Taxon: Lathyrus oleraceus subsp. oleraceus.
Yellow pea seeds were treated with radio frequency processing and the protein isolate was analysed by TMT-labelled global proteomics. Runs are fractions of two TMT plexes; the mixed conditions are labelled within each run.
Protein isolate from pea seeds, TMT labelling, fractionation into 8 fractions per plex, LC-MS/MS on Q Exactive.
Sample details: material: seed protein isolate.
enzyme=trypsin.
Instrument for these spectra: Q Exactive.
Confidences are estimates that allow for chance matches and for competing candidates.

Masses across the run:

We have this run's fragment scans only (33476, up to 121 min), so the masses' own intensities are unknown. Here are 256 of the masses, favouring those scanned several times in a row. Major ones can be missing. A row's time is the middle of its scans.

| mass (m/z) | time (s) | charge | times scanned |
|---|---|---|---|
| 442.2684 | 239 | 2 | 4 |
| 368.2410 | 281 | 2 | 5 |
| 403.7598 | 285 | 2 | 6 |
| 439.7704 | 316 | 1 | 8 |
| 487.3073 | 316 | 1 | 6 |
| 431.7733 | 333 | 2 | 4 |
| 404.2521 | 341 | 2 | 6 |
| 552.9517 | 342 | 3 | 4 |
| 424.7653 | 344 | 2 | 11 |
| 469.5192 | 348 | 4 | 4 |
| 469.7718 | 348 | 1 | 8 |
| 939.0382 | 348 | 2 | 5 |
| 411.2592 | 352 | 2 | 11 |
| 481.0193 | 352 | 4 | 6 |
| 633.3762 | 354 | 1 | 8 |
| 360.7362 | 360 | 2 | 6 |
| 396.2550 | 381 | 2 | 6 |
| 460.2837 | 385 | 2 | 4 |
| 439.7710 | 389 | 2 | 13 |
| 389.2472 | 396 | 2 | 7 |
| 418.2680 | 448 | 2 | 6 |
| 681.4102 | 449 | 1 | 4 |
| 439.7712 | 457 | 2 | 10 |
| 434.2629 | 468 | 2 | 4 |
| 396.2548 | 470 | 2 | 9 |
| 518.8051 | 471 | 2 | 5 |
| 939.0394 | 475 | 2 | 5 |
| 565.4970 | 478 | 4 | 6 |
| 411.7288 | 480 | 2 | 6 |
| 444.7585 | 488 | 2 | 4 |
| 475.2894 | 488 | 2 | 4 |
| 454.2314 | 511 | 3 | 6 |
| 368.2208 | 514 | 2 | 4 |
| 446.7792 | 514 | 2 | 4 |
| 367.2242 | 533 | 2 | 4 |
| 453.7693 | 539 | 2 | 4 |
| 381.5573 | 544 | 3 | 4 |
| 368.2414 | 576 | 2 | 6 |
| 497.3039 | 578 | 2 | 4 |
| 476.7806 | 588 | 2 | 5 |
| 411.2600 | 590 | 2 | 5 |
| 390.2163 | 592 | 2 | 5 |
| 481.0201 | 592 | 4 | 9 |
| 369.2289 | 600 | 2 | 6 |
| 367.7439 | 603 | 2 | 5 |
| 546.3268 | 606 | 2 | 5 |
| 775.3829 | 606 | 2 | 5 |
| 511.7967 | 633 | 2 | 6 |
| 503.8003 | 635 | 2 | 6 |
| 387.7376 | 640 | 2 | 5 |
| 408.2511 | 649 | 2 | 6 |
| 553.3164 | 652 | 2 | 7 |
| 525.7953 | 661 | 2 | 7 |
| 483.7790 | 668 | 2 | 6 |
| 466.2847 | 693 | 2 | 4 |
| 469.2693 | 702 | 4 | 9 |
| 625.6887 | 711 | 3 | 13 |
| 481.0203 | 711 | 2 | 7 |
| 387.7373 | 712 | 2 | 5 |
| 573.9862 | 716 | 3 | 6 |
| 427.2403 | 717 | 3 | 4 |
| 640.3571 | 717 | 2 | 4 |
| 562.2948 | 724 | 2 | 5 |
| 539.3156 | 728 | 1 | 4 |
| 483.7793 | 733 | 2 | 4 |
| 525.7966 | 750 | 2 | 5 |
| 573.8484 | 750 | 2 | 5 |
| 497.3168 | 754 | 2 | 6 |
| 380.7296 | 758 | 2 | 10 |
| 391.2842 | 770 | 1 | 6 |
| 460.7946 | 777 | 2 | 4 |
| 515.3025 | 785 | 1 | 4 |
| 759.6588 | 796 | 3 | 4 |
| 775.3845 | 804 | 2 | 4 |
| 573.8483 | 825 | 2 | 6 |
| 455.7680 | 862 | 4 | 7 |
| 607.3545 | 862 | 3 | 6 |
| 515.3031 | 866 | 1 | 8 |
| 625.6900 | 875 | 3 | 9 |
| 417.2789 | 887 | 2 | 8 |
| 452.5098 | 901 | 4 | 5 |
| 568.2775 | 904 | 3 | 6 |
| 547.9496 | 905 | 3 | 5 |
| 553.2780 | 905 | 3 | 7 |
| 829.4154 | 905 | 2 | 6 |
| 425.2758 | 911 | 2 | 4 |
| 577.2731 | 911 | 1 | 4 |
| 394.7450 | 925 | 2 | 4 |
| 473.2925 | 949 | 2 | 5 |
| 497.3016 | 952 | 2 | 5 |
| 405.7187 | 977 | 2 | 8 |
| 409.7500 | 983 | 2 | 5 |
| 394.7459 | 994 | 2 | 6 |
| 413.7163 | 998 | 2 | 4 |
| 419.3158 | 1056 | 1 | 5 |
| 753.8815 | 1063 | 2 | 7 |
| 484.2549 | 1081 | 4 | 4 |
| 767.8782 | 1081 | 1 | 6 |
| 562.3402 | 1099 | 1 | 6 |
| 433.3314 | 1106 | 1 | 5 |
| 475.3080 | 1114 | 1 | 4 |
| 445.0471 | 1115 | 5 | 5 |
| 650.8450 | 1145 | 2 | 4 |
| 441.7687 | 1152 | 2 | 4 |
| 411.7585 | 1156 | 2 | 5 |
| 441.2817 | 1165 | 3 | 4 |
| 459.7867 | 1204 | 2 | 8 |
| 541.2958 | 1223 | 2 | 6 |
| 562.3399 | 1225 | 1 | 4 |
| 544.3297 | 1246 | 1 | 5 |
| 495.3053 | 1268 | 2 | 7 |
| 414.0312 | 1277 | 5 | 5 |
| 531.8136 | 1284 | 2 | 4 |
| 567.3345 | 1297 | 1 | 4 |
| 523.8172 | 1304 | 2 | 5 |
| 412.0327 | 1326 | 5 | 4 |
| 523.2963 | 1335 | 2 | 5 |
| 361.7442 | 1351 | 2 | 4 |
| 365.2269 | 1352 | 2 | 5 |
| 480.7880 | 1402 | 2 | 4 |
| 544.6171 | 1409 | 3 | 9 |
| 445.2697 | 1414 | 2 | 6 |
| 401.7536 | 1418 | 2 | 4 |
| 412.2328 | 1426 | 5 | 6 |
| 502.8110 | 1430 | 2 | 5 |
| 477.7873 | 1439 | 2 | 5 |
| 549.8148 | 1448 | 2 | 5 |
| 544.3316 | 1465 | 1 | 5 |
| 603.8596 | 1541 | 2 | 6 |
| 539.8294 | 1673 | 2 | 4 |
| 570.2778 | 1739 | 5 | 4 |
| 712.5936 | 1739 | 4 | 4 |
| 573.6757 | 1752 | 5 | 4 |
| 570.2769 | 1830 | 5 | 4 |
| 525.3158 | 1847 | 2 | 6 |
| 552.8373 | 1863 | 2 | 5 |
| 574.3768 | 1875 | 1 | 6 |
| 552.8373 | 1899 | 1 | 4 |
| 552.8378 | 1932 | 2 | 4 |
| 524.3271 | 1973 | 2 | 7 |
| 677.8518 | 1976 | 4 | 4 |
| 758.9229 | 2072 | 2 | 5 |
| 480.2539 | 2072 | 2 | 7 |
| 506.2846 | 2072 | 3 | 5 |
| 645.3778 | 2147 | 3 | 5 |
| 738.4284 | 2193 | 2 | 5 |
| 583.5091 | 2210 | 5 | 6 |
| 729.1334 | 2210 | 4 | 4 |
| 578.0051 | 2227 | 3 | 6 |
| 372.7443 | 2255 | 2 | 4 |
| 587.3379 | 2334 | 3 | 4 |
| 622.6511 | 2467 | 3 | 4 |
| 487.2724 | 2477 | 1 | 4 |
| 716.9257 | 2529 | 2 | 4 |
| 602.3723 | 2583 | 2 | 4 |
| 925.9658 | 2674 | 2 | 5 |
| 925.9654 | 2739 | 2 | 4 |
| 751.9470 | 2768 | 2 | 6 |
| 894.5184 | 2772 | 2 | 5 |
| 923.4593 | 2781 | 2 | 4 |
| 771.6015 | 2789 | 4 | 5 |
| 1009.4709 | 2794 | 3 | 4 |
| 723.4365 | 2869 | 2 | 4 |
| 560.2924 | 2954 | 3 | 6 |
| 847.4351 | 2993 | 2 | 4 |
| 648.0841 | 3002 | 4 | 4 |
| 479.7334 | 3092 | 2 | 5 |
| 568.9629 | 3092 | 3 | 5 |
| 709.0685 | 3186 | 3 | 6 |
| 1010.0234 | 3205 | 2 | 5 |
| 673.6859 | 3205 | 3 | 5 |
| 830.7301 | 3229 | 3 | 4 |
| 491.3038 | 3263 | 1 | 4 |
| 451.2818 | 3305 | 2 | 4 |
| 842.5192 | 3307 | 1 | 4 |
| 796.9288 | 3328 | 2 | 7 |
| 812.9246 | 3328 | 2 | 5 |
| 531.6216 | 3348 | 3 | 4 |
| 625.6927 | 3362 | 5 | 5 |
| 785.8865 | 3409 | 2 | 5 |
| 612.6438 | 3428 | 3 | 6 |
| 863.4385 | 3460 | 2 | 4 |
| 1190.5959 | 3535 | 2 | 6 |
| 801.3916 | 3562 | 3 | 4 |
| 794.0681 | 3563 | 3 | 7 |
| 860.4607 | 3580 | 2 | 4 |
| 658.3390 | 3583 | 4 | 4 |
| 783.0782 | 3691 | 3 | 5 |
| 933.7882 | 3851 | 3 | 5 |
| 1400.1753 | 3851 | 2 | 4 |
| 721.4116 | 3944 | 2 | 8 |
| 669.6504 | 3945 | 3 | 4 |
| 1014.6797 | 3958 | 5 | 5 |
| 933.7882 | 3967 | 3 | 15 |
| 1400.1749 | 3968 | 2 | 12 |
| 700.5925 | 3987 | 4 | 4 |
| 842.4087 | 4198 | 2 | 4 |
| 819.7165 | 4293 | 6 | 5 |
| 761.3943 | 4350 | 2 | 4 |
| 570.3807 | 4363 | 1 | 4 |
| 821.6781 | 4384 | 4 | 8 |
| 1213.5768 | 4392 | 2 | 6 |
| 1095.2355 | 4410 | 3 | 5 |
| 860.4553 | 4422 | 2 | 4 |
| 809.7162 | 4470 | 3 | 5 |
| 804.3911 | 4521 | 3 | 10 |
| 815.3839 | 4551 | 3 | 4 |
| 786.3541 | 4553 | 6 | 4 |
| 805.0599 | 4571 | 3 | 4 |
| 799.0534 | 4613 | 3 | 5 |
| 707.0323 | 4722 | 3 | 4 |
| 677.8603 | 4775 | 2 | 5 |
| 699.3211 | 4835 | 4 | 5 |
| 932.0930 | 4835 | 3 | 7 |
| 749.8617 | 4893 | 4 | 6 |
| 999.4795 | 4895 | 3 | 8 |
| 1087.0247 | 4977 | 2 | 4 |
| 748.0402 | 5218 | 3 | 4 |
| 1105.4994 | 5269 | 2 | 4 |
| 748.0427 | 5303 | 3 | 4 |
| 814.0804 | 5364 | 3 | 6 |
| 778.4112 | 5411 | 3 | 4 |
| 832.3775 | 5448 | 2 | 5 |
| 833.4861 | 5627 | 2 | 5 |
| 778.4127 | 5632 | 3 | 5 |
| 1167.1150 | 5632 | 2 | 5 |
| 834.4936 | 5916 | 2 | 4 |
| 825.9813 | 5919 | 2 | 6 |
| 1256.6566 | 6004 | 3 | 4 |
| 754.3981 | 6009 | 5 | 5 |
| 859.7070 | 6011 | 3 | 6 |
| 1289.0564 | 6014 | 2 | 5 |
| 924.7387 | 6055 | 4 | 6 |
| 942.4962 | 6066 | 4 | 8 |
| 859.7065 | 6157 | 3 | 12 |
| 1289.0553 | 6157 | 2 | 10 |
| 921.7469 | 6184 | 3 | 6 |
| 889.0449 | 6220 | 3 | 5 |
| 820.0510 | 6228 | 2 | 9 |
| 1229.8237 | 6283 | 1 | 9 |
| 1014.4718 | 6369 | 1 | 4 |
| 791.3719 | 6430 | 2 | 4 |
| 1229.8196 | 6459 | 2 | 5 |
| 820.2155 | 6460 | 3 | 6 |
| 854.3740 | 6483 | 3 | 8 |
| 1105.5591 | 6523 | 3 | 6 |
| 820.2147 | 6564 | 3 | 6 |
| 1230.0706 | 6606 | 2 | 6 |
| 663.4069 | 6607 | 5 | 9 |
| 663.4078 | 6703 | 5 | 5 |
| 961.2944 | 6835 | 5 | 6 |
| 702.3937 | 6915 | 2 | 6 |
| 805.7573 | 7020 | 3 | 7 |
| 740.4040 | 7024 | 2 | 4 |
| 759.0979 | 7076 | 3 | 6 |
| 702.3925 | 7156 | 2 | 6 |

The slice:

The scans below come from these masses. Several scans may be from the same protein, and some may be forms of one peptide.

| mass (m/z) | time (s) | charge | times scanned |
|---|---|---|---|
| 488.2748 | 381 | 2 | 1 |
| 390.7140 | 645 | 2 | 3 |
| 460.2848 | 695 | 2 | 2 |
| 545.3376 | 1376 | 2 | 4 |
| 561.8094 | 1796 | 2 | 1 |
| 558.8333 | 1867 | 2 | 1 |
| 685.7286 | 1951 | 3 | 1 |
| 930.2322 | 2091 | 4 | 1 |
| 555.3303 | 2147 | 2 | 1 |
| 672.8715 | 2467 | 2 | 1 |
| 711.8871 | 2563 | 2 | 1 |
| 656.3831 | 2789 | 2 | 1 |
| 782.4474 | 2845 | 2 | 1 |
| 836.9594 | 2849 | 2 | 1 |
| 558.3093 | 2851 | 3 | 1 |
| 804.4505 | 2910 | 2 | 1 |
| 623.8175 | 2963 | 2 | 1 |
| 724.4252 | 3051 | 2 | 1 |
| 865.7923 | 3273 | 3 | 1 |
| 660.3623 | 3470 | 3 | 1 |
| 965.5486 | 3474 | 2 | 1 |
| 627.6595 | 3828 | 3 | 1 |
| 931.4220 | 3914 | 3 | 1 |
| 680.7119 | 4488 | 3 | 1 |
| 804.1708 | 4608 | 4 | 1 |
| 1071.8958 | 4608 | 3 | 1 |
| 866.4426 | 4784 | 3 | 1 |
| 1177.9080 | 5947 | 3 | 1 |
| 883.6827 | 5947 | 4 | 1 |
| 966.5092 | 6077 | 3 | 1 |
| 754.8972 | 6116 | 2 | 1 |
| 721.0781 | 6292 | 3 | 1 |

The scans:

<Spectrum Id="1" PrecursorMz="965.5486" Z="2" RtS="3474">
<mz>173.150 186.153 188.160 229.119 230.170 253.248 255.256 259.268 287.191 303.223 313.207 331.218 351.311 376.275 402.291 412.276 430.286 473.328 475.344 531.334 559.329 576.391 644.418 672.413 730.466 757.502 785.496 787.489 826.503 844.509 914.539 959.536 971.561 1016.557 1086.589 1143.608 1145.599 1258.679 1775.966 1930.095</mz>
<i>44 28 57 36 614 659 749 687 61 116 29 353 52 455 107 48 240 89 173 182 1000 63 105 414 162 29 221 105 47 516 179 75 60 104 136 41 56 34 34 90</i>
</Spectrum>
Ion assignments:
m/z 1145.599: y(9)
m/z 1258.679: y(10)
m/z 559.329: b(3)
m/z 672.413: b(4)
m/z 785.496: b(5)
m/z 531.334: a(3)
m/z 644.418: a(4)
m/z 757.502: a(5)
m/z 1930.095: parent
m/z 230.170: intact tag
Hits:
1) [+229.1629]-LESLLTEELHLFTR (15%)
2) [+229.1629]-LSELLTEELHLFTR (10%)
3) [+229.1629]-LESLLETELHLFTR (5%)
Two adjacent residues could be the other way round.

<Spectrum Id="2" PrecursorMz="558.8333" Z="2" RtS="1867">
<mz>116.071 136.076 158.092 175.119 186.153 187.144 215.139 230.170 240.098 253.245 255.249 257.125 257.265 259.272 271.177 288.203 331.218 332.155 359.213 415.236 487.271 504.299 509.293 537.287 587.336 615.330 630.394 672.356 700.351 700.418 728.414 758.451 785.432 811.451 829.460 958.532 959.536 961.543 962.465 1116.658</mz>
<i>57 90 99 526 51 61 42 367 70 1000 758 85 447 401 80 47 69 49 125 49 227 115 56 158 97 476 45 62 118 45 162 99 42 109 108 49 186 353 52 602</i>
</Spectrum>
Ion assignments:
m/z 175.119: y(1)
m/z 288.203: y(2)
m/z 630.394: y(5)
m/z 758.451: y(6)
m/z 359.213: b(1)
m/z 487.271: b(2)
m/z 615.330: b(3)
m/z 728.414: b(4)
m/z 829.460: b(5)
m/z 158.092: y(1)-NH3
m/z 271.177: y(2)-NH3
m/z 811.451: b(5)-H2O
m/z 331.218: a(1)
m/z 587.336: a(3)
m/z 700.418: a(4)
m/z 1116.658: parent
m/z 230.170: intact tag
Hits:
1) [+229.1629]-EQQITIR (99%)

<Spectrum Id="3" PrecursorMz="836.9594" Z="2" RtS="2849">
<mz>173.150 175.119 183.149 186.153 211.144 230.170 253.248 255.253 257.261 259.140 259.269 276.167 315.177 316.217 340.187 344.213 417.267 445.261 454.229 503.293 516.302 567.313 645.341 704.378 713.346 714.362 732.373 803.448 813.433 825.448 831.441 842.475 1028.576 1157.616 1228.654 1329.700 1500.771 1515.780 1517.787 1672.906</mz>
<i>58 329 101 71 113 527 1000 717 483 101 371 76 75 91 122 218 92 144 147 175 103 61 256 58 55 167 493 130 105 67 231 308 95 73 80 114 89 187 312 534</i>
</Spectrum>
Ion assignments:
m/z 175.119: y(1)
m/z 276.167: y(2)
m/z 503.293: y(4)
m/z 842.475: y(7)
m/z 1028.576: y(9)
m/z 1157.616: y(10)
m/z 1228.654: y(11)
m/z 1329.700: y(12)
m/z 344.213: b(1)
m/z 445.261: b(2)
m/z 516.302: b(3)
m/z 645.341: b(4)
m/z 732.373: b(5)
m/z 831.441: b(6)
m/z 259.140: y(2)-NH3
m/z 825.448: y(7)-NH3
m/z 714.362: b(5)-H2O
m/z 813.433: b(6)-H2O
m/z 316.217: a(1)
m/z 417.267: a(2)
m/z 704.378: a(5)
m/z 803.448: a(6)
m/z 1672.906: parent
m/z 340.187: int PLE
m/z 454.229: int PLEN
m/z 567.313: int PLENI
m/z 230.170: intact tag
Hits:
1) [+229.1629]-NTAESVPLENITR (99%)

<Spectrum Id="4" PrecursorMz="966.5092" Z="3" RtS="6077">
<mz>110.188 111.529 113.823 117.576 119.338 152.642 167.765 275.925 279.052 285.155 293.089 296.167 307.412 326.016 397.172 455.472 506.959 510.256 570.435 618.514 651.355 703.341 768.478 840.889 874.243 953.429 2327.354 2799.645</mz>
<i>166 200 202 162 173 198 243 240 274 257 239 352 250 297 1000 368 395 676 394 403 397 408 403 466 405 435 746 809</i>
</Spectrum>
Ion assignments: no assignments
Hits: unassigned

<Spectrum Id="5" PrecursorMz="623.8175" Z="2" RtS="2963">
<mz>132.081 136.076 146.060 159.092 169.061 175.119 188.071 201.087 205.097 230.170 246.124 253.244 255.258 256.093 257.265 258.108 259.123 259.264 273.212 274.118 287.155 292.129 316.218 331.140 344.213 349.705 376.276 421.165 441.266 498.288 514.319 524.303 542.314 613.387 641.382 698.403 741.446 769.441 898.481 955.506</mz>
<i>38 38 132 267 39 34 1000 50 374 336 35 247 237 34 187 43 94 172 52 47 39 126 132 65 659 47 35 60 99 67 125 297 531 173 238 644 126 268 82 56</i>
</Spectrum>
Ion assignments:
m/z 205.097: y(1)
m/z 292.129: y(2)
m/z 344.213: b(1)
m/z 441.266: b(2)
m/z 542.314: b(3)
m/z 641.382: b(4)
m/z 698.403: b(5)
m/z 769.441: b(6)
m/z 898.481: b(7)
m/z 955.506: b(8)
m/z 274.118: y(2)-H2O
m/z 331.140: y(3)-H2O
m/z 524.303: b(3)-H2O
m/z 316.218: a(1)
m/z 514.319: a(3)
m/z 613.387: a(4)
m/z 741.446: a(6)
m/z 201.087: int AE
m/z 258.108: int GAE
m/z 159.092: immonium W
m/z 230.170: intact tag
Hits:
1) [+229.1629]-NPTVGAEGSW (99%)

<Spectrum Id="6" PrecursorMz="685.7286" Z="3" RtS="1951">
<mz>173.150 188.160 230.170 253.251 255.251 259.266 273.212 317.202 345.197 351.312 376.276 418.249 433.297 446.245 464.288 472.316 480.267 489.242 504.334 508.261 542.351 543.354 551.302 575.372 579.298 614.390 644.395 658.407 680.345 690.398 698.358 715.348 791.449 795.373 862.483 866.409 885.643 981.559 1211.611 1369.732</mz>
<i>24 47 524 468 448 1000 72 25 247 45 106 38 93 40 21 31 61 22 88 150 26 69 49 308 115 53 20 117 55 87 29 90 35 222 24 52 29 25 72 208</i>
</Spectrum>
Ion assignments:
m/z 376.276: y(1)
m/z 504.334: y(2)
m/z 658.407: y(4)
m/z 981.559: y(7)
m/z 317.202: b(1)
m/z 446.245: b(2)
m/z 715.348: b(5)
m/z 418.249: a(2)
m/z 230.170: intact tag
Hits:
1) [+229.1629]-SEPGDK[+229.1629]PPEPGQK[+229.1629] via the M+2 peak (80%)

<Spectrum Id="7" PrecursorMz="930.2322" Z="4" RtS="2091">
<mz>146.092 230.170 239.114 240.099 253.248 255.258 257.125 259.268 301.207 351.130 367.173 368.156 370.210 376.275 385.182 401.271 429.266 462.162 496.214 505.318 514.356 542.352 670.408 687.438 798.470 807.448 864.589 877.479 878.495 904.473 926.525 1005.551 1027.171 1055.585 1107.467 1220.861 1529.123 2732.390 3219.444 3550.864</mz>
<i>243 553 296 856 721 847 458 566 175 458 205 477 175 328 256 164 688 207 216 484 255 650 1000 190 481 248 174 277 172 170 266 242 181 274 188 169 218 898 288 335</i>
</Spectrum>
Ion assignments:
m/z 376.275: y(1)
m/z 505.318: y(2)
m/z 877.479: y(6)
m/z 1005.551: y(7)
m/z 301.207: b(1)
m/z 429.266: b(2)
m/z 542.352: b(3)
m/z 670.408: b(4)
m/z 798.470: b(5)
m/z 926.525: b(6)
m/z 401.271: a(2)
m/z 514.356: a(3)
m/z 370.210: int QLQ
m/z 385.182: int QQQ
m/z 230.170: intact tag
Hits:
1) [+229.1629]-AQLQQQQQQQLQQQQQQQQHQASVDEK[+229.1629] (90%)

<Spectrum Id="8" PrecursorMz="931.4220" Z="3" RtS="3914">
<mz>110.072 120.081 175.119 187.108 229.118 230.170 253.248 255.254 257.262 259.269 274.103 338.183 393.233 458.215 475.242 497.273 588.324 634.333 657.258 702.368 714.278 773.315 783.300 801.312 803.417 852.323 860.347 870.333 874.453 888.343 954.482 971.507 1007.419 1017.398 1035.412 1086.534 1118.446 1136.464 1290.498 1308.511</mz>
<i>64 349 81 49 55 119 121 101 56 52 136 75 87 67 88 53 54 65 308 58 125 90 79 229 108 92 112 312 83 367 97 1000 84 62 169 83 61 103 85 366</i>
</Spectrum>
Ion assignments:
m/z 175.119: y(1)
m/z 338.183: y(2)
m/z 475.242: y(3)
m/z 588.324: y(4)
m/z 702.368: y(5)
m/z 803.417: y(6)
m/z 874.453: y(7)
m/z 971.507: y(8)
m/z 1086.534: y(9)
m/z 393.233: b(1)
m/z 657.258: b(3)
m/z 714.278: b(4)
m/z 801.312: b(5)
m/z 888.343: b(6)
m/z 1035.412: b(7)
m/z 1136.464: b(8)
m/z 1308.511: b(10)
m/z 458.215: y(3)-NH3
m/z 954.482: y(8)-NH3
m/z 783.300: b(5)-H2O
m/z 870.333: b(6)-H2O
m/z 1017.398: b(7)-H2O
m/z 1118.446: b(8)-H2O
m/z 1290.498: b(10)-H2O
m/z 773.315: a(5)
m/z 860.347: a(6)
m/z 1007.419: a(7)
m/z 229.118: int VE
m/z 274.103: int TGD
m/z 497.273: int PATNL
m/z 634.333: int PATNLH
m/z 110.072: immonium H
m/z 120.081: immonium F
m/z 230.170: intact tag
Hits:
1) [+229.1629]-YC[+45.9877]DGSSFTGDVEAVDPATNLHYR (90%)

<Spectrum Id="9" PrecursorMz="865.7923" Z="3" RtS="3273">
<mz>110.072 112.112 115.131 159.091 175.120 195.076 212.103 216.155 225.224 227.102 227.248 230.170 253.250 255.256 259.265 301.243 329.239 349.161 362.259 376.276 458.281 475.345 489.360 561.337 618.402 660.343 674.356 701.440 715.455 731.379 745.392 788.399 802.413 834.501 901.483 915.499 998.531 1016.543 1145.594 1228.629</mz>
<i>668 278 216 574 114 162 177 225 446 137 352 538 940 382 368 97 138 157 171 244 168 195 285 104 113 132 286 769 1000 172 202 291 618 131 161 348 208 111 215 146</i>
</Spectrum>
Ion assignments:
m/z 376.276: y(1)
m/z 489.360: y(2)
m/z 701.440: y(4)
m/z 329.239: b(1)
m/z 458.281: b(2)
m/z 674.356: b(4)
m/z 745.392: b(5)
m/z 802.413: b(6)
m/z 915.499: b(7)
m/z 1016.543: b(8)
m/z 1145.594: b(9)
m/z 998.531: b(8)-H2O
m/z 1228.629: b(10)-H2O
m/z 301.243: a(1)
m/z 212.103: int NP
m/z 349.161: int PNH
m/z 110.072: immonium H
m/z 159.091: immonium W
m/z 230.170: intact tag
Hits:
1) [+229.1629]-VESEAGLTETWNPNHPDLK[+229.1629] (75%)

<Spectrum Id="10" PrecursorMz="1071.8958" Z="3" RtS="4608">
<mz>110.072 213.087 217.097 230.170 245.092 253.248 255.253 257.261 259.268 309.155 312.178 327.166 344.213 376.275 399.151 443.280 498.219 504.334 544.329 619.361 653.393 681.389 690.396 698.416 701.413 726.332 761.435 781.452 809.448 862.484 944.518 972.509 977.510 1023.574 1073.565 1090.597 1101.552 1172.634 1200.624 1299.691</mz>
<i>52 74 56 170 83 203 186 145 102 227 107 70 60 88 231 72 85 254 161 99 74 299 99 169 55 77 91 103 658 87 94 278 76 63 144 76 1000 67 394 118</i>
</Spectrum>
Ion assignments:
m/z 376.275: y(1)
m/z 504.334: y(2)
m/z 619.361: y(3)
m/z 690.396: y(4)
m/z 761.435: y(5)
m/z 862.484: y(6)
m/z 977.510: y(7)
m/z 1090.597: y(8)
m/z 344.213: b(1)
m/z 443.280: b(2)
m/z 544.329: b(3)
m/z 681.389: b(4)
m/z 809.448: b(5)
m/z 972.509: b(6)
m/z 1101.552: b(7)
m/z 1200.624: b(8)
m/z 1299.691: b(9)
m/z 1073.565: y(8)-NH3
m/z 1172.634: y(9)-NH3
m/z 653.393: a(4)
m/z 781.452: a(5)
m/z 944.518: a(6)
m/z 213.087: int PD
m/z 399.151: int PDAD
m/z 498.219: int PDADV
m/z 110.072: immonium H
m/z 230.170: intact tag
Hits:
1) [+229.1629]-NVTHQYEVVPDADVLDVLDTAADQK[+229.1629] (99%)

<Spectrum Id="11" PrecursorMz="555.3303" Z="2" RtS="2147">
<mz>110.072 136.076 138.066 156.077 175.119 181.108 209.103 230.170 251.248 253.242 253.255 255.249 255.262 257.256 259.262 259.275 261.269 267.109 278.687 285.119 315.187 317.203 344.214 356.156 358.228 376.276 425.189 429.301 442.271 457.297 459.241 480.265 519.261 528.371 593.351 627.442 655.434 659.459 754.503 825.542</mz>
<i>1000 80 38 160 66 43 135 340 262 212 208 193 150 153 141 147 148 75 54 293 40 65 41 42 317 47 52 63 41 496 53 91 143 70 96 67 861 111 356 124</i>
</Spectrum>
Ion assignments:
m/z 285.119: y(2)
m/z 356.156: y(3)
m/z 358.228: b(1)
m/z 457.297: b(2)
m/z 655.434: b(4)
m/z 754.503: b(5)
m/z 825.542: b(6)
m/z 267.109: y(2)-H2O
m/z 429.301: a(2)
m/z 528.371: a(3)
m/z 627.442: a(4)
m/z 181.108: int AH-CO
m/z 209.103: int AH
m/z 110.072: immonium H
m/z 230.170: intact tag
Hits:
1) [+229.1629]-QVVVVAHE (95%)

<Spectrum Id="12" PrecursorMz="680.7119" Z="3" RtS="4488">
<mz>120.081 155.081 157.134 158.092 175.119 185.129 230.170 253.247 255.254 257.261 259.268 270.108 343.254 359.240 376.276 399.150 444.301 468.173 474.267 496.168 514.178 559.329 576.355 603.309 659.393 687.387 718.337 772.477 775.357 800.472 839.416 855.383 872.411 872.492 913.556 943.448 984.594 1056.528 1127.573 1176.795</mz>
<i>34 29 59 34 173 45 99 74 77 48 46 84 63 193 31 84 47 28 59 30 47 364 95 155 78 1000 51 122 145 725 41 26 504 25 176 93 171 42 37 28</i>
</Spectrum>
Ion assignments:
m/z 175.119: y(1)
m/z 359.240: y(3)
m/z 474.267: y(4)
m/z 603.309: y(5)
m/z 718.337: y(6)
m/z 775.357: y(7)
m/z 872.411: y(8)
m/z 943.448: y(9)
m/z 1056.528: y(10)
m/z 1127.573: y(11)
m/z 343.254: b(1)
m/z 444.301: b(2)
m/z 559.329: b(3)
m/z 687.387: b(4)
m/z 800.472: b(5)
m/z 913.556: b(6)
m/z 984.594: b(7)
m/z 158.092: y(1)-NH3
m/z 855.383: y(8)-NH3
m/z 659.393: a(4)
m/z 772.477: a(5)
m/z 155.081: int PG
m/z 157.134: int LA-CO
m/z 185.129: int LA
m/z 270.108: int PGD
m/z 399.150: int PGDE
m/z 514.178: int PGDED
m/z 230.170: intact tag
Hits:
1) [+229.1629]-LTDQILAIAPGDEDALR (99%)

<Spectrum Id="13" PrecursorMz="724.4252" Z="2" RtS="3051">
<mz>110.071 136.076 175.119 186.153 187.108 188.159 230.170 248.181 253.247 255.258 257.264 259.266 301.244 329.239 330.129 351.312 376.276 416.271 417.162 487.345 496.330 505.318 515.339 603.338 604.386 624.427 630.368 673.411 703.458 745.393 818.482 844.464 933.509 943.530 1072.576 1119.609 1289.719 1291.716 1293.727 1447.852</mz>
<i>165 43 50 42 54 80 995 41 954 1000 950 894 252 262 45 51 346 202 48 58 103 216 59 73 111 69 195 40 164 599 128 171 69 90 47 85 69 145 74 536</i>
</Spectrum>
Ion assignments:
m/z 376.276: y(1)
m/z 505.318: y(2)
m/z 604.386: y(3)
m/z 703.458: y(4)
m/z 818.482: y(5)
m/z 933.509: y(6)
m/z 1119.609: y(8)
m/z 329.239: b(1)
m/z 416.271: b(2)
m/z 515.339: b(3)
m/z 630.368: b(4)
m/z 745.393: b(5)
m/z 844.464: b(6)
m/z 943.530: b(7)
m/z 1072.576: b(8)
m/z 301.244: a(1)
m/z 487.345: a(3)
m/z 330.129: int VDD
m/z 417.162: int SVDD
m/z 230.170: intact tag
Hits:
1) [+229.1629]-VSVDDVVEK[+229.1629] (99%)

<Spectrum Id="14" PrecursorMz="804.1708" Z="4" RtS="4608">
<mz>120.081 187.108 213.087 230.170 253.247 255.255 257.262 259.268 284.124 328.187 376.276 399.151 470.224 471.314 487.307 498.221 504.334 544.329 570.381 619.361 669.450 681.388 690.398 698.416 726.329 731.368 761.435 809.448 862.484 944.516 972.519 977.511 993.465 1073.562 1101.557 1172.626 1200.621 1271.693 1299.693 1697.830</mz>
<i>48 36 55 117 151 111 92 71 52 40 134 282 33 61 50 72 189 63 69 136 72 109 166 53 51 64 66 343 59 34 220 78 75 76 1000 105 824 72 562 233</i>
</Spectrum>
Same neutral mass as scan 10, in a different charge state and at about the same time. Shared peaks include that scan's b(9), y(1), y(2), y(3), y(4), y(5), y(6) and y(7).
Ion assignments:
m/z 376.276: y(1)
m/z 504.334: y(2)
m/z 619.361: y(3)
m/z 690.398: y(4)
m/z 761.435: y(5)
m/z 862.484: y(6)
m/z 977.511: y(7)
m/z 544.329: b(3)
m/z 681.388: b(4)
m/z 809.448: b(5)
m/z 972.519: b(6)
m/z 1101.557: b(7)
m/z 1200.621: b(8)
m/z 1299.693: b(9)
m/z 1697.830: b(13)
m/z 487.307: y(2)-NH3
m/z 1073.562: y(8)-NH3
m/z 1172.626: y(9)-NH3
m/z 944.516: a(6)
m/z 1271.693: a(9)
m/z 213.087: int PD
m/z 284.124: int PDA
m/z 328.187: int EVV
m/z 399.151: int PDAD
m/z 498.221: int PDADV
m/z 230.170: intact tag
Hits:
1) [+229.1629]-NVTHQYEVVPDADVLDVLDTAADQK[+229.1629] (99%)

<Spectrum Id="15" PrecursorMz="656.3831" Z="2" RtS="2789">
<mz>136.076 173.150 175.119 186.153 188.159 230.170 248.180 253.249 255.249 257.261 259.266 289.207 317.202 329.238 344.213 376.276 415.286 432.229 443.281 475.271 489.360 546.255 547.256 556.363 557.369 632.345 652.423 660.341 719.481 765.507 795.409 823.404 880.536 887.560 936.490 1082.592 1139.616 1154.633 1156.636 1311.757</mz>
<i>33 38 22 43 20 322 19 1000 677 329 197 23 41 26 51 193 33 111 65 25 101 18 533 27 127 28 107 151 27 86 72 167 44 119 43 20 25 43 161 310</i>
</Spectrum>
Ion assignments:
m/z 376.276: y(1)
m/z 489.360: y(2)
m/z 652.423: y(3)
m/z 765.507: y(4)
m/z 880.536: y(5)
m/z 317.202: b(1)
m/z 432.229: b(2)
m/z 547.256: b(3)
m/z 660.341: b(4)
m/z 823.404: b(5)
m/z 936.490: b(6)
m/z 289.207: a(1)
m/z 632.345: a(4)
m/z 795.409: a(5)
m/z 1311.757: parent
m/z 136.076: immonium Y
m/z 230.170: intact tag
Hits:
1) [+229.1629]-SDDIYLK[+229.1629] (99%)

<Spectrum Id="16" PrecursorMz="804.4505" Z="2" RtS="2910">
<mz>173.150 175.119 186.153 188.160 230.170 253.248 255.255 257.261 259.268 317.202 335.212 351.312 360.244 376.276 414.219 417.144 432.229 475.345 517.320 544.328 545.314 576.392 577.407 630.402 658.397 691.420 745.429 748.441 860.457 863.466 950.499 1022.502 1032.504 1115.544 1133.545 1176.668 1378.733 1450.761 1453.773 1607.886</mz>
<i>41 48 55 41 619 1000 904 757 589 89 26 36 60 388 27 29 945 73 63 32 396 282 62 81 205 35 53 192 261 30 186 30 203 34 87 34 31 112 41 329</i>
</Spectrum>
Ion assignments:
m/z 376.276: y(1)
m/z 475.345: y(2)
m/z 576.392: y(3)
m/z 691.420: y(4)
m/z 748.441: y(5)
m/z 863.466: y(6)
m/z 950.499: y(7)
m/z 1176.668: y(9)
m/z 317.202: b(1)
m/z 432.229: b(2)
m/z 545.314: b(3)
m/z 658.397: b(4)
m/z 745.429: b(5)
m/z 860.457: b(6)
m/z 1032.504: b(8)
m/z 1133.545: b(9)
m/z 414.219: b(2)-H2O
m/z 1115.544: b(9)-H2O
m/z 517.320: a(3)
m/z 630.402: a(4)
m/z 1607.886: parent
m/z 230.170: intact tag
Hits:
1) [+229.1629]-SDLISDGDTVK[+229.1629] (99%)

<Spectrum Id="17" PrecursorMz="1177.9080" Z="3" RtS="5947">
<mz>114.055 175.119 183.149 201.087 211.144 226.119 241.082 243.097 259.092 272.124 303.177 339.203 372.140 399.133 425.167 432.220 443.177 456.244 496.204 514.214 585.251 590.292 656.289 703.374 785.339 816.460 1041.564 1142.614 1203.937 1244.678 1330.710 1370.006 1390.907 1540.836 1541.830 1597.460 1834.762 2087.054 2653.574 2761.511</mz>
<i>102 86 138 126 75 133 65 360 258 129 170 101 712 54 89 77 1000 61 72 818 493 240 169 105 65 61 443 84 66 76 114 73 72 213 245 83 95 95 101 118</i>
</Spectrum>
Ion assignments:
m/z 175.119: y(1)
m/z 303.177: y(2)
m/z 432.220: y(3)
m/z 590.292: y(5)
m/z 703.374: y(6)
m/z 816.460: y(7)
m/z 1041.564: y(9)
m/z 1142.614: y(10)
m/z 1540.836: y(14)
m/z 114.055: b(1)
m/z 243.097: b(2)
m/z 372.140: b(3)
m/z 443.177: b(4)
m/z 514.214: b(5)
m/z 585.251: b(6)
m/z 656.289: b(7)
m/z 785.339: b(8)
m/z 425.167: b(4)-H2O
m/z 496.204: b(5)-H2O
m/z 183.149: int PI-CO
m/z 201.087: int EA
m/z 211.144: int PI
m/z 226.119: int PQ
m/z 241.082: int EE-H2O
m/z 259.092: int EE
m/z 272.124: int EAA
m/z 339.203: int PQL
m/z 1541.830: y(14) isotope
Hits:
1) [+42.0106]-AEEAAAAEALESMSIAESSTPISTTPQLLSAEQR (99%)

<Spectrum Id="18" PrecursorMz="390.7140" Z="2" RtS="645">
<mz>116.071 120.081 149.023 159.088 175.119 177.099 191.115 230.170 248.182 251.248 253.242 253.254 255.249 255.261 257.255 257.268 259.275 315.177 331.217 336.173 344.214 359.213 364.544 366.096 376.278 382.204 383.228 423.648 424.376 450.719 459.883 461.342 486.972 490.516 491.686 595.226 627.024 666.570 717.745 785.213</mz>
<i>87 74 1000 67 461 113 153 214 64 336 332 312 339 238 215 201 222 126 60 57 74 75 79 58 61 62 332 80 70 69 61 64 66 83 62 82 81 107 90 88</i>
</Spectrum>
Ion assignments: no assignments
Hits: no confident match

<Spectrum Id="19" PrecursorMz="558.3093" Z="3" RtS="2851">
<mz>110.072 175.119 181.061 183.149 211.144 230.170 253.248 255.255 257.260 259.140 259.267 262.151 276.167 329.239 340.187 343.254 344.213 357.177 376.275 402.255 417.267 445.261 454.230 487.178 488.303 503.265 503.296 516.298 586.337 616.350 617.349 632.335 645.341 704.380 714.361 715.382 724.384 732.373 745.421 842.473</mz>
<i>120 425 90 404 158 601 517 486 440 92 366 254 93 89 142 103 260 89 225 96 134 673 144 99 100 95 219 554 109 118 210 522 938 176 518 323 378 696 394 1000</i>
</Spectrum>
Same neutral mass as scan 3, in a different charge state and at about the same time. The peaks in common include scan 3's b(2), b(3), b(4), b(5), y(1), y(2), y(4) and y(7).
Ion assignments:
m/z 175.119: y(1)
m/z 276.167: y(2)
m/z 503.296: y(4)
m/z 632.335: y(5)
m/z 745.421: y(6)
m/z 842.473: y(7)
m/z 344.213: b(1)
m/z 445.261: b(2)
m/z 516.298: b(3)
m/z 645.341: b(4)
m/z 732.373: b(5)
m/z 259.140: y(2)-NH3
m/z 714.361: b(5)-H2O
m/z 417.267: a(2)
m/z 488.303: a(3)
m/z 617.349: a(4)
m/z 704.380: a(5)
m/z 183.149: int PL-CO
m/z 211.144: int PL
m/z 340.187: int PLE
m/z 357.177: int LEN
m/z 454.230: int PLEN
m/z 230.170: intact tag
Hits:
1) [+229.1629]-NTAESVPLENITR (99%)

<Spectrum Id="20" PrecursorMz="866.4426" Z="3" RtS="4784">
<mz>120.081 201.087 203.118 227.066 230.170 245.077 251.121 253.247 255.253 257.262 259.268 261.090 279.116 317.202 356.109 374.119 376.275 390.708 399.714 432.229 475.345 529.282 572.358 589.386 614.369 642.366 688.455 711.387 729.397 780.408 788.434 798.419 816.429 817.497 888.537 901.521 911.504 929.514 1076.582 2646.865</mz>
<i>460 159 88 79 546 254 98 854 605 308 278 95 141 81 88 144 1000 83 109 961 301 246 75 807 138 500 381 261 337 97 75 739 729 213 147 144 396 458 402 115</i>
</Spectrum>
Ion assignments:
m/z 376.275: y(1)
m/z 475.345: y(2)
m/z 589.386: y(3)
m/z 688.455: y(4)
m/z 817.497: y(5)
m/z 888.537: y(6)
m/z 317.202: b(1)
m/z 432.229: b(2)
m/z 529.282: b(3)
m/z 642.366: b(4)
m/z 729.397: b(5)
m/z 816.429: b(6)
m/z 929.514: b(7)
m/z 1076.582: b(8)
m/z 572.358: y(3)-NH3
m/z 711.387: b(5)-H2O
m/z 798.419: b(6)-H2O
m/z 911.504: b(7)-H2O
m/z 614.369: a(4)
m/z 788.434: a(6)
m/z 901.521: a(7)
m/z 201.087: int EA
m/z 227.066: int ED-H2O
m/z 245.077: int ED
m/z 251.121: int FM-CO
m/z 261.090: int ME
m/z 279.116: int FM
m/z 356.109: int EDE-H2O
m/z 374.119: int EDE
m/z 120.081: immonium F
m/z 230.170: intact tag
Hits:
1) [+229.1629]-SDPLSSIFMEDEEAEVNVK[+229.1629] (99%)

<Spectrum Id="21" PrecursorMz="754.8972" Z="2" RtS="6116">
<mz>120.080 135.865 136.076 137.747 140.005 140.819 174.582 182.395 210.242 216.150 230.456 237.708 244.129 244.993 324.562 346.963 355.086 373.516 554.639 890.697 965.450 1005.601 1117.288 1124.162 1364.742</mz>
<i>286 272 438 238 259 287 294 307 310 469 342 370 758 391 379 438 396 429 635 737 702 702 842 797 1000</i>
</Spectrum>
Ion assignments: no assignments
Hits: not identified

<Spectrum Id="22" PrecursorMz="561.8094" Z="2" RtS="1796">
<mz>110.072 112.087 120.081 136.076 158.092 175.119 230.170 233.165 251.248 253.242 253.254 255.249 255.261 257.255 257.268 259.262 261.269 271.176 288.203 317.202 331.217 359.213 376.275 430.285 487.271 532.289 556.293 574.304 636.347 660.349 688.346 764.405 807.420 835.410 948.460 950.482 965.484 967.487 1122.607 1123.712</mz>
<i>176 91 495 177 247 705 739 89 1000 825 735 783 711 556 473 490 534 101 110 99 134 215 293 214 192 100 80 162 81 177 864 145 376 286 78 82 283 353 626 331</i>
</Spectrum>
Ion assignments:
m/z 175.119: y(1)
m/z 288.203: y(2)
m/z 636.347: y(5)
m/z 764.405: y(6)
m/z 359.213: b(1)
m/z 487.271: b(2)
m/z 574.304: b(3)
m/z 688.346: b(4)
m/z 835.410: b(5)
m/z 158.092: y(1)-NH3
m/z 271.176: y(2)-NH3
m/z 532.289: y(4)-NH3
m/z 556.293: b(3)-H2O
m/z 331.217: a(1)
m/z 660.349: a(4)
m/z 807.420: a(5)
m/z 1122.607: parent
m/z 112.087: immonium R-NH3
m/z 120.081: immonium F
m/z 230.170: intact tag
Hits:
1) [+229.1629]-EQSNFIR (99%)

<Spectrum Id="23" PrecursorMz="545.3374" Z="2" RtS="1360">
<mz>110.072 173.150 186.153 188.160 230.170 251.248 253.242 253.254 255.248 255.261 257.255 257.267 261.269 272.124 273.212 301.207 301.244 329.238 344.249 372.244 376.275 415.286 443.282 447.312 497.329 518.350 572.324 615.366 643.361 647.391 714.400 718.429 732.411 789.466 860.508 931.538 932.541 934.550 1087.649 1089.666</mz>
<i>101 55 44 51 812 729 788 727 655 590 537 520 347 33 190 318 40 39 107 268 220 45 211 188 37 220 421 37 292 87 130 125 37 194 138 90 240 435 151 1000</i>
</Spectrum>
Ion assignments:
m/z 376.275: y(1)
m/z 447.312: y(2)
m/z 518.350: y(3)
m/z 647.391: y(4)
m/z 718.429: y(5)
m/z 789.466: y(6)
m/z 301.207: b(1)
m/z 372.244: b(2)
m/z 443.282: b(3)
m/z 572.324: b(4)
m/z 643.361: b(5)
m/z 714.400: b(6)
m/z 273.212: a(1)
m/z 344.249: a(2)
m/z 415.286: a(3)
m/z 615.366: a(5)
m/z 1089.666: parent
m/z 272.124: int AAE
m/z 230.170: intact tag
Hits:
1) [+229.1629]-AAAEAAK[+229.1629] (99%)

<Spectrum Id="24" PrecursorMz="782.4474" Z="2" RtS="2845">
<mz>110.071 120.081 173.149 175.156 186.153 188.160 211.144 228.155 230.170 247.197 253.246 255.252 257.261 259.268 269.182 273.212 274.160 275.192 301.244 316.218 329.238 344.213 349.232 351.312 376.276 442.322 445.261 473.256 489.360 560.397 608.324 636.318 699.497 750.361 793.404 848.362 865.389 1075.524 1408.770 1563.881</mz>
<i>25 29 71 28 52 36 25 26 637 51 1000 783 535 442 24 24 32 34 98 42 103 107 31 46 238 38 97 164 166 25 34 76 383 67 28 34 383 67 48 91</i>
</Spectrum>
Ion assignments:
m/z 376.276: y(1)
m/z 489.360: y(2)
m/z 699.497: y(4)
m/z 344.213: b(1)
m/z 473.256: b(2)
m/z 636.318: b(3)
m/z 750.361: b(4)
m/z 865.389: b(5)
m/z 1075.524: b(7)
m/z 848.362: b(5)-NH3
m/z 316.218: a(1)
m/z 445.261: a(2)
m/z 608.324: a(3)
m/z 1563.881: parent
m/z 230.170: intact tag
Hits:
1) [+229.1629]-NEYNDPILK[+229.1629] (99%)

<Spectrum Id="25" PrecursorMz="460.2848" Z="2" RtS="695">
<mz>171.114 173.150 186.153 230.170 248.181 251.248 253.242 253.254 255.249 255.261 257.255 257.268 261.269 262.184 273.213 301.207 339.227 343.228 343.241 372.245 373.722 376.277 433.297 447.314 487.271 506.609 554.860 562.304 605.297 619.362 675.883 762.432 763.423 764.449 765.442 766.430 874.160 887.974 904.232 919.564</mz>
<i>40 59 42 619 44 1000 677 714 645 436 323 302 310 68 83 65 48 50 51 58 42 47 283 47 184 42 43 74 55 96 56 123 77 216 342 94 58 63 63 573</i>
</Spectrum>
Ion assignments: no assignments
Hits: none found

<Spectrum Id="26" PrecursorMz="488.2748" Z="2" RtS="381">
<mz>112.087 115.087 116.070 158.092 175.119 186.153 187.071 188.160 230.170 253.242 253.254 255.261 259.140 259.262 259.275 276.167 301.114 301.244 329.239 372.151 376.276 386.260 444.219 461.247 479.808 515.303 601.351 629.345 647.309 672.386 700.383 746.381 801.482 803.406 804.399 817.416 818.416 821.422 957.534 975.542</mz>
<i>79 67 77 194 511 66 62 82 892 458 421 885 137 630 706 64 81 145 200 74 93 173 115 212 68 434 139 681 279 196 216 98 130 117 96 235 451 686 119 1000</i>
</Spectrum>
Ion assignments:
m/z 175.119: y(1)
m/z 276.167: y(2)
m/z 461.247: y(4)
m/z 647.309: y(6)
m/z 329.239: b(1)
m/z 515.303: b(3)
m/z 629.345: b(4)
m/z 700.383: b(5)
m/z 158.092: y(1)-NH3
m/z 259.140: y(2)-NH3
m/z 444.219: y(4)-NH3
m/z 301.244: a(1)
m/z 601.351: a(4)
m/z 672.386: a(5)
m/z 975.542: parent
m/z 301.114: int ADN
m/z 372.151: int ADNA
m/z 112.087: immonium R-NH3
m/z 230.170: intact tag
Hits:
1) [+229.1629]-VADNATR (45%)
2) [+229.1629]-VANDATR (15%)
Two adjacent residues could be the other way round.

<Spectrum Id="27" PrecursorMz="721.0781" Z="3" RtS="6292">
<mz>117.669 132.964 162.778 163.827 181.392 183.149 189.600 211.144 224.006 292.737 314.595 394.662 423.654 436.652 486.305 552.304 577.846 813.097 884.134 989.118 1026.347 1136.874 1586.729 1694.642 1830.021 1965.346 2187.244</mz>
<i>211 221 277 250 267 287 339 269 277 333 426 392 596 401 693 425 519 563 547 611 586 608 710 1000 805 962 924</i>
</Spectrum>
Ion assignments:
m/z 486.305: y(4)
m/z 1830.021: b(14)
m/z 211.144: y(2)-H2O
Hits:
1) [+229.1629]-TERESLGGLPLYQRTLP via the M+2 peak (60%)

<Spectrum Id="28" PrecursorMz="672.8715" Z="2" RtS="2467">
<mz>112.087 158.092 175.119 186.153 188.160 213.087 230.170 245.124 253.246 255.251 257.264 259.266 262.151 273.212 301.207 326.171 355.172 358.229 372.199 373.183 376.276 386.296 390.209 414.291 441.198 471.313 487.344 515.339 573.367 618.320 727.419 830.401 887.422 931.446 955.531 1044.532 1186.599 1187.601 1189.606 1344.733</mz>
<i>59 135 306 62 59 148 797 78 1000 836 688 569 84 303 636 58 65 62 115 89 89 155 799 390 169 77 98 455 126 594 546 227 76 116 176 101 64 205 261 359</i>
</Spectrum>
Ion assignments:
m/z 175.119: y(1)
m/z 262.151: y(2)
m/z 390.209: y(3)
m/z 618.320: y(5)
m/z 830.401: y(7)
m/z 931.446: y(8)
m/z 1044.532: y(9)
m/z 301.207: b(1)
m/z 414.291: b(2)
m/z 515.339: b(3)
m/z 727.419: b(5)
m/z 955.531: b(7)
m/z 158.092: y(1)-NH3
m/z 245.124: y(2)-NH3
m/z 372.199: y(3)-H2O
m/z 373.183: y(3)-NH3
m/z 273.212: a(1)
m/z 386.296: a(2)
m/z 487.344: a(3)
m/z 1344.733: parent
m/z 213.087: int PD
m/z 326.171: int PDL
m/z 441.198: int PDLD
m/z 112.087: immonium R-NH3
m/z 230.170: intact tag
Hits:
1) [+229.1629]-AITPDLDQSR (99%)

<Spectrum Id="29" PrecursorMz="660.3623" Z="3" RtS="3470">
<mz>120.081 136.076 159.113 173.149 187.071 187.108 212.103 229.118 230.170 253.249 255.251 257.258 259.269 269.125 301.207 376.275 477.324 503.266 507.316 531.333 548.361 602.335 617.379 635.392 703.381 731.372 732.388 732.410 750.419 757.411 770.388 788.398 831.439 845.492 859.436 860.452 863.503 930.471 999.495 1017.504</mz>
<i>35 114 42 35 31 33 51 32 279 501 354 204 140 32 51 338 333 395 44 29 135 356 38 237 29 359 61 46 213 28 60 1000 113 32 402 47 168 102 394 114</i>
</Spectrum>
Ion assignments:
m/z 376.275: y(1)
m/z 477.324: y(2)
m/z 548.361: y(3)
m/z 635.392: y(4)
m/z 750.419: y(5)
m/z 863.503: y(6)
m/z 301.207: b(1)
m/z 503.266: b(3)
m/z 602.335: b(4)
m/z 731.372: b(5)
m/z 788.398: b(6)
m/z 859.436: b(7)
m/z 930.471: b(8)
m/z 1017.504: b(9)
m/z 531.333: y(3)-NH3
m/z 617.379: y(4)-H2O
m/z 732.410: y(5)-H2O
m/z 845.492: y(6)-H2O
m/z 770.388: b(6)-H2O
m/z 999.495: b(9)-H2O
m/z 703.381: a(5)
m/z 831.439: a(7)
m/z 159.113: int SV-CO
m/z 187.071: int EG
m/z 187.108: int SV
m/z 229.118: int VE
m/z 230.170: intact tag
Hits:
1) [+229.1629]-ASDVEGAASVLDSATK[+229.1629] (99%)

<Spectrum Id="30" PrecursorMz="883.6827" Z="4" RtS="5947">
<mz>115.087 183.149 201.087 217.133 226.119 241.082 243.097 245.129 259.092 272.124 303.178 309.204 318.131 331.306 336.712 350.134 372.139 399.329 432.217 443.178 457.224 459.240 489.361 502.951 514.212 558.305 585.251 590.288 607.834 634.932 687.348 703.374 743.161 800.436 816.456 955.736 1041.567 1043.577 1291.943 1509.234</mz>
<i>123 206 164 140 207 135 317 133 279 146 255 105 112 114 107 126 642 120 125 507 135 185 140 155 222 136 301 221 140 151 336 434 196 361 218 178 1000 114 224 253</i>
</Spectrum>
Same neutral mass as scan 17, in a different charge state and at about the same time. The peaks in common include that scan's b(5), b(6), y(2), y(3), y(5), y(6), y(7) and y(9).
Ion assignments:
m/z 303.178: y(2)
m/z 432.217: y(3)
m/z 590.288: y(5)
m/z 703.374: y(6)
m/z 816.456: y(7)
m/z 1041.567: y(9)
m/z 243.097: b(2)
m/z 372.139: b(3)
m/z 443.178: b(4)
m/z 514.212: b(5)
m/z 585.251: b(6)
m/z 201.087: int EA
m/z 226.119: int PQ
m/z 241.082: int EE-H2O
m/z 259.092: int EE
m/z 272.124: int EAA
Hits:
1) [+42.0106]-AEEAAAAEALESMSIAESSTPISTTPQLLSAEQR (90%)

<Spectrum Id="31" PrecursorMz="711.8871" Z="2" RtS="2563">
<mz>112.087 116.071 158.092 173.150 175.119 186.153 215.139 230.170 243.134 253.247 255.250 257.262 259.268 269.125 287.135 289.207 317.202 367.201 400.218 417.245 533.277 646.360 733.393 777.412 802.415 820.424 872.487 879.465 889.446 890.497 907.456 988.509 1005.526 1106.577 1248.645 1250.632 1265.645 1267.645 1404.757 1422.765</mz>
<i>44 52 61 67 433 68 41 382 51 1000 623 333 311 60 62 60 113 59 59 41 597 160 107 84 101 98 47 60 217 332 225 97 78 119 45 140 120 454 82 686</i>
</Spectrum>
Ion assignments:
m/z 175.119: y(1)
m/z 417.245: y(3)
m/z 777.412: y(7)
m/z 890.497: y(8)
m/z 1005.526: y(9)
m/z 1106.577: y(10)
m/z 317.202: b(1)
m/z 533.277: b(3)
m/z 646.360: b(4)
m/z 733.393: b(5)
m/z 820.424: b(6)
m/z 907.456: b(7)
m/z 1248.645: b(10)
m/z 158.092: y(1)-NH3
m/z 287.135: y(2)-NH3
m/z 400.218: y(3)-NH3
m/z 872.487: y(8)-H2O
m/z 802.415: b(6)-H2O
m/z 889.446: b(7)-H2O
m/z 988.509: b(8)-H2O
m/z 289.207: a(1)
m/z 879.465: a(7)
m/z 1422.765: parent
m/z 215.139: int LE-CO
m/z 243.134: int LE
m/z 112.087: immonium R-NH3
m/z 230.170: intact tag
Hits:
1) [+229.1629]-STDISSSVLER (99%)

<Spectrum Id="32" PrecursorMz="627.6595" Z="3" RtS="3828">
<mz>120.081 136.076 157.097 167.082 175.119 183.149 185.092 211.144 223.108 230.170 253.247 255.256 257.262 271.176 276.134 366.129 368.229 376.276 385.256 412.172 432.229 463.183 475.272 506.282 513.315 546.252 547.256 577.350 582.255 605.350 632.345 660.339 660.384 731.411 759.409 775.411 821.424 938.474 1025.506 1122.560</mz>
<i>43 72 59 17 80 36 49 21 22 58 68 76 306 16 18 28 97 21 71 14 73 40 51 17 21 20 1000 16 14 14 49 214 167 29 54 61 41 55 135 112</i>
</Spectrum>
Ion assignments:
m/z 175.119: y(1)
m/z 385.256: y(3)
m/z 513.315: y(4)
m/z 660.384: y(5)
m/z 775.411: y(6)
m/z 938.474: y(7)
m/z 1025.506: y(8)
m/z 1122.560: y(9)
m/z 432.229: b(2)
m/z 547.256: b(3)
m/z 660.339: b(4)
m/z 759.409: b(5)
m/z 271.176: y(2)-NH3
m/z 368.229: y(3)-NH3
m/z 632.345: a(4)
m/z 731.411: a(5)
m/z 157.097: int PS-CO
m/z 167.082: int PS-H2O
m/z 183.149: int PI-CO
m/z 185.092: int PS
m/z 211.144: int PI
m/z 276.134: int FQ
m/z 366.129: int SYD
m/z 463.183: int PSYD
m/z 120.081: immonium F
m/z 136.076: immonium Y
m/z 230.170: intact tag
Hits:
1) [+229.1629]-SDDIVPSYDFQPIR (99%)

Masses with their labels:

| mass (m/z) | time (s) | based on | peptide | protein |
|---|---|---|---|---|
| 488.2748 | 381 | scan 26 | [+229.1629]-VADNATR (only a guess) | - |
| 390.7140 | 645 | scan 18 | unknown | - |
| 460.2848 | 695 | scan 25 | unknown | - |
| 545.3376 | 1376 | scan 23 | [+229.1629]-AAAEAAK[+229.1629] | Proteasome subunit alpha type (A0A9D5AU69) |
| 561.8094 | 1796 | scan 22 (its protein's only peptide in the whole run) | [+229.1629]-EQSNFIR | SIR (rests on one peptide) |
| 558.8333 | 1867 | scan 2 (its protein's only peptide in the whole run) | [+229.1629]-EQQITIR | HSP1 (rests on one peptide) |
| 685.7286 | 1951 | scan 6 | [+229.1629]-SEPGDK[+229.1629]PPEPGQK[+229.1629] via the M+2 peak (uncertain) | leucine--tRNA ligase (A0A9D5AIW8), if the peptide is right |
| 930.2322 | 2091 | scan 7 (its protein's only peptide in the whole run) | [+229.1629]-AQLQQQQQQQLQQQQQQQQHQASVDEK[+229.1629] | FVE (rests on one peptide) |
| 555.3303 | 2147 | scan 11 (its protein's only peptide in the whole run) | [+229.1629]-QVVVVAHE | Enoyl reductase (ER) domain-containing protein (A0A9D4XLD4) (rests on one peptide) |
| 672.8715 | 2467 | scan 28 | [+229.1629]-AITPDLDQSR | ATP-dependent (S)-NAD(P)H-hydrate dehydratase (A0A9D5H090) |
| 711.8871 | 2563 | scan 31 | [+229.1629]-STDISSSVLER | leucine--tRNA ligase (A0A9D5AIW8) |
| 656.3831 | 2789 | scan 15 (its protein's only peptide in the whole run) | [+229.1629]-SDDIYLK[+229.1629] | 60S ribosomal protein L18, variant 2 (A0A9D4XTS9) (rests on one peptide) |
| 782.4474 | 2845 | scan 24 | [+229.1629]-NEYNDPILK[+229.1629] | Eukaryotic translation initiation factor 3 subunit K (A0A9D4XAY7) |
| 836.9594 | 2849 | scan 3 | [+229.1629]-NTAESVPLENITR | Eukaryotic translation initiation factor 3 subunit K (A0A9D4XAY7) |
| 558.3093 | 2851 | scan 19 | [+229.1629]-NTAESVPLENITR | Eukaryotic translation initiation factor 3 subunit K (A0A9D4XAY7) |
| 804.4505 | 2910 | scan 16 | [+229.1629]-SDLISDGDTVK[+229.1629] | ATP-dependent (S)-NAD(P)H-hydrate dehydratase (A0A9D5H090) |
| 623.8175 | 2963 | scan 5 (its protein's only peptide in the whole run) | [+229.1629]-NPTVGAEGSW | Proteasome subunit beta (A0A9D4YML7) (rests on one peptide) |
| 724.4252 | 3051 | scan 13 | [+229.1629]-VSVDDVVEK[+229.1629] | DUF1421 domain-containing protein (A0A9D5GUN4) |
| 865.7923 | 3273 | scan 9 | [+229.1629]-VESEAGLTETWNPNHPDLK[+229.1629] (uncertain) | - |
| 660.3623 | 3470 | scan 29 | [+229.1629]-ASDVEGAASVLDSATK[+229.1629] | Signal recognition particle subunit SRP72 (A0A9D4VM97) |
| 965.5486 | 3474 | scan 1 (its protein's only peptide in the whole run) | [+229.1629]-LESLLTEELHLFTR (only a guess) | ABC1 atypical kinase-like domain-containing protein (A0A9D5BIB1), if the peptide is right (rests on one peptide) |
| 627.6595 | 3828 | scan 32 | [+229.1629]-SDDIVPSYDFQPIR | DUF1421 domain-containing protein (A0A9D5GUN4) |
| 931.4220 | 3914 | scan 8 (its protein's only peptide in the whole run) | [+229.1629]-YC[+45.9877]DGSSFTGDVEAVDPATNLHYR | Pectin acetylesterase (A0A9D4XHF5) (rests on one peptide) |
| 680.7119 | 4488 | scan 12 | [+229.1629]-LTDQILAIAPGDEDALR | Signal recognition particle subunit SRP72 (A0A9D4VM97) |
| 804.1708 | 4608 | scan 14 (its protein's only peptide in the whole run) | [+229.1629]-NVTHQYEVVPDADVLDVLDTAADQK[+229.1629] | UspA domain-containing protein (A0A9D4VW12) (rests on one peptide) |
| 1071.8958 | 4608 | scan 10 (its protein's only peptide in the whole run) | [+229.1629]-NVTHQYEVVPDADVLDVLDTAADQK[+229.1629] | UspA domain-containing protein (A0A9D4VW12) (rests on one peptide) |
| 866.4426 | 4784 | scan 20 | [+229.1629]-SDPLSSIFMEDEEAEVNVK[+229.1629] | tyrosine--tRNA ligase (A0A9D4W5Z1) |
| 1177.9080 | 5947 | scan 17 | [+42.0106]-AEEAAAAEALESMSIAESSTPISTTPQLLSAEQR | tyrosine--tRNA ligase (A0A9D4W5Z1) |
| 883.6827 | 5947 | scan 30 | [+42.0106]-AEEAAAAEALESMSIAESSTPISTTPQLLSAEQR | tyrosine--tRNA ligase (A0A9D4W5Z1) |
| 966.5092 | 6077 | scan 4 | unknown | - |
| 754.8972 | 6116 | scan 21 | unknown | - |
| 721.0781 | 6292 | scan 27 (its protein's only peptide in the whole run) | [+229.1629]-TERESLGGLPLYQRTLP via the M+2 peak (uncertain) | Cytochrome b-c1 complex subunit 7 (A0A9D4W0N2), if the peptide is right (rests on one peptide) |

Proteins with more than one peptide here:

- Scans 3, 19 and 24: 2 peptides of Eukaryotic translation initiation factor 3 subunit K (KIW84_040699, A0A9D4XAY7). These scans cover residues 206-214 and 216-228 of its 234 residues.
- Scans 12 and 29: 2 peptides of Signal recognition particle subunit SRP72 (KIW84_072006, A0A9D4VM97). These scans cover residues 40-56 and 430-445 of its 669 residues.
- Scans 13 and 32: 2 peptides of DUF1421 domain-containing protein (KIW84_011384, A0A9D5GUN4). These scans cover residues 64-77 and 504-512 of its 563 residues.
- Scans 16 and 28: 2 peptides of ATP-dependent (S)-NAD(P)H-hydrate dehydratase (KIW84_014939, A0A9D5H090). These scans cover residues 66-75 and 268-278 of its 376 residues.
- Scans 17, 20 and 30: 2 peptides of tyrosine--tRNA ligase (KIW84_062807, A0A9D4W5Z1). These scans cover residues 2-35 and 258-276 of its 380 residues.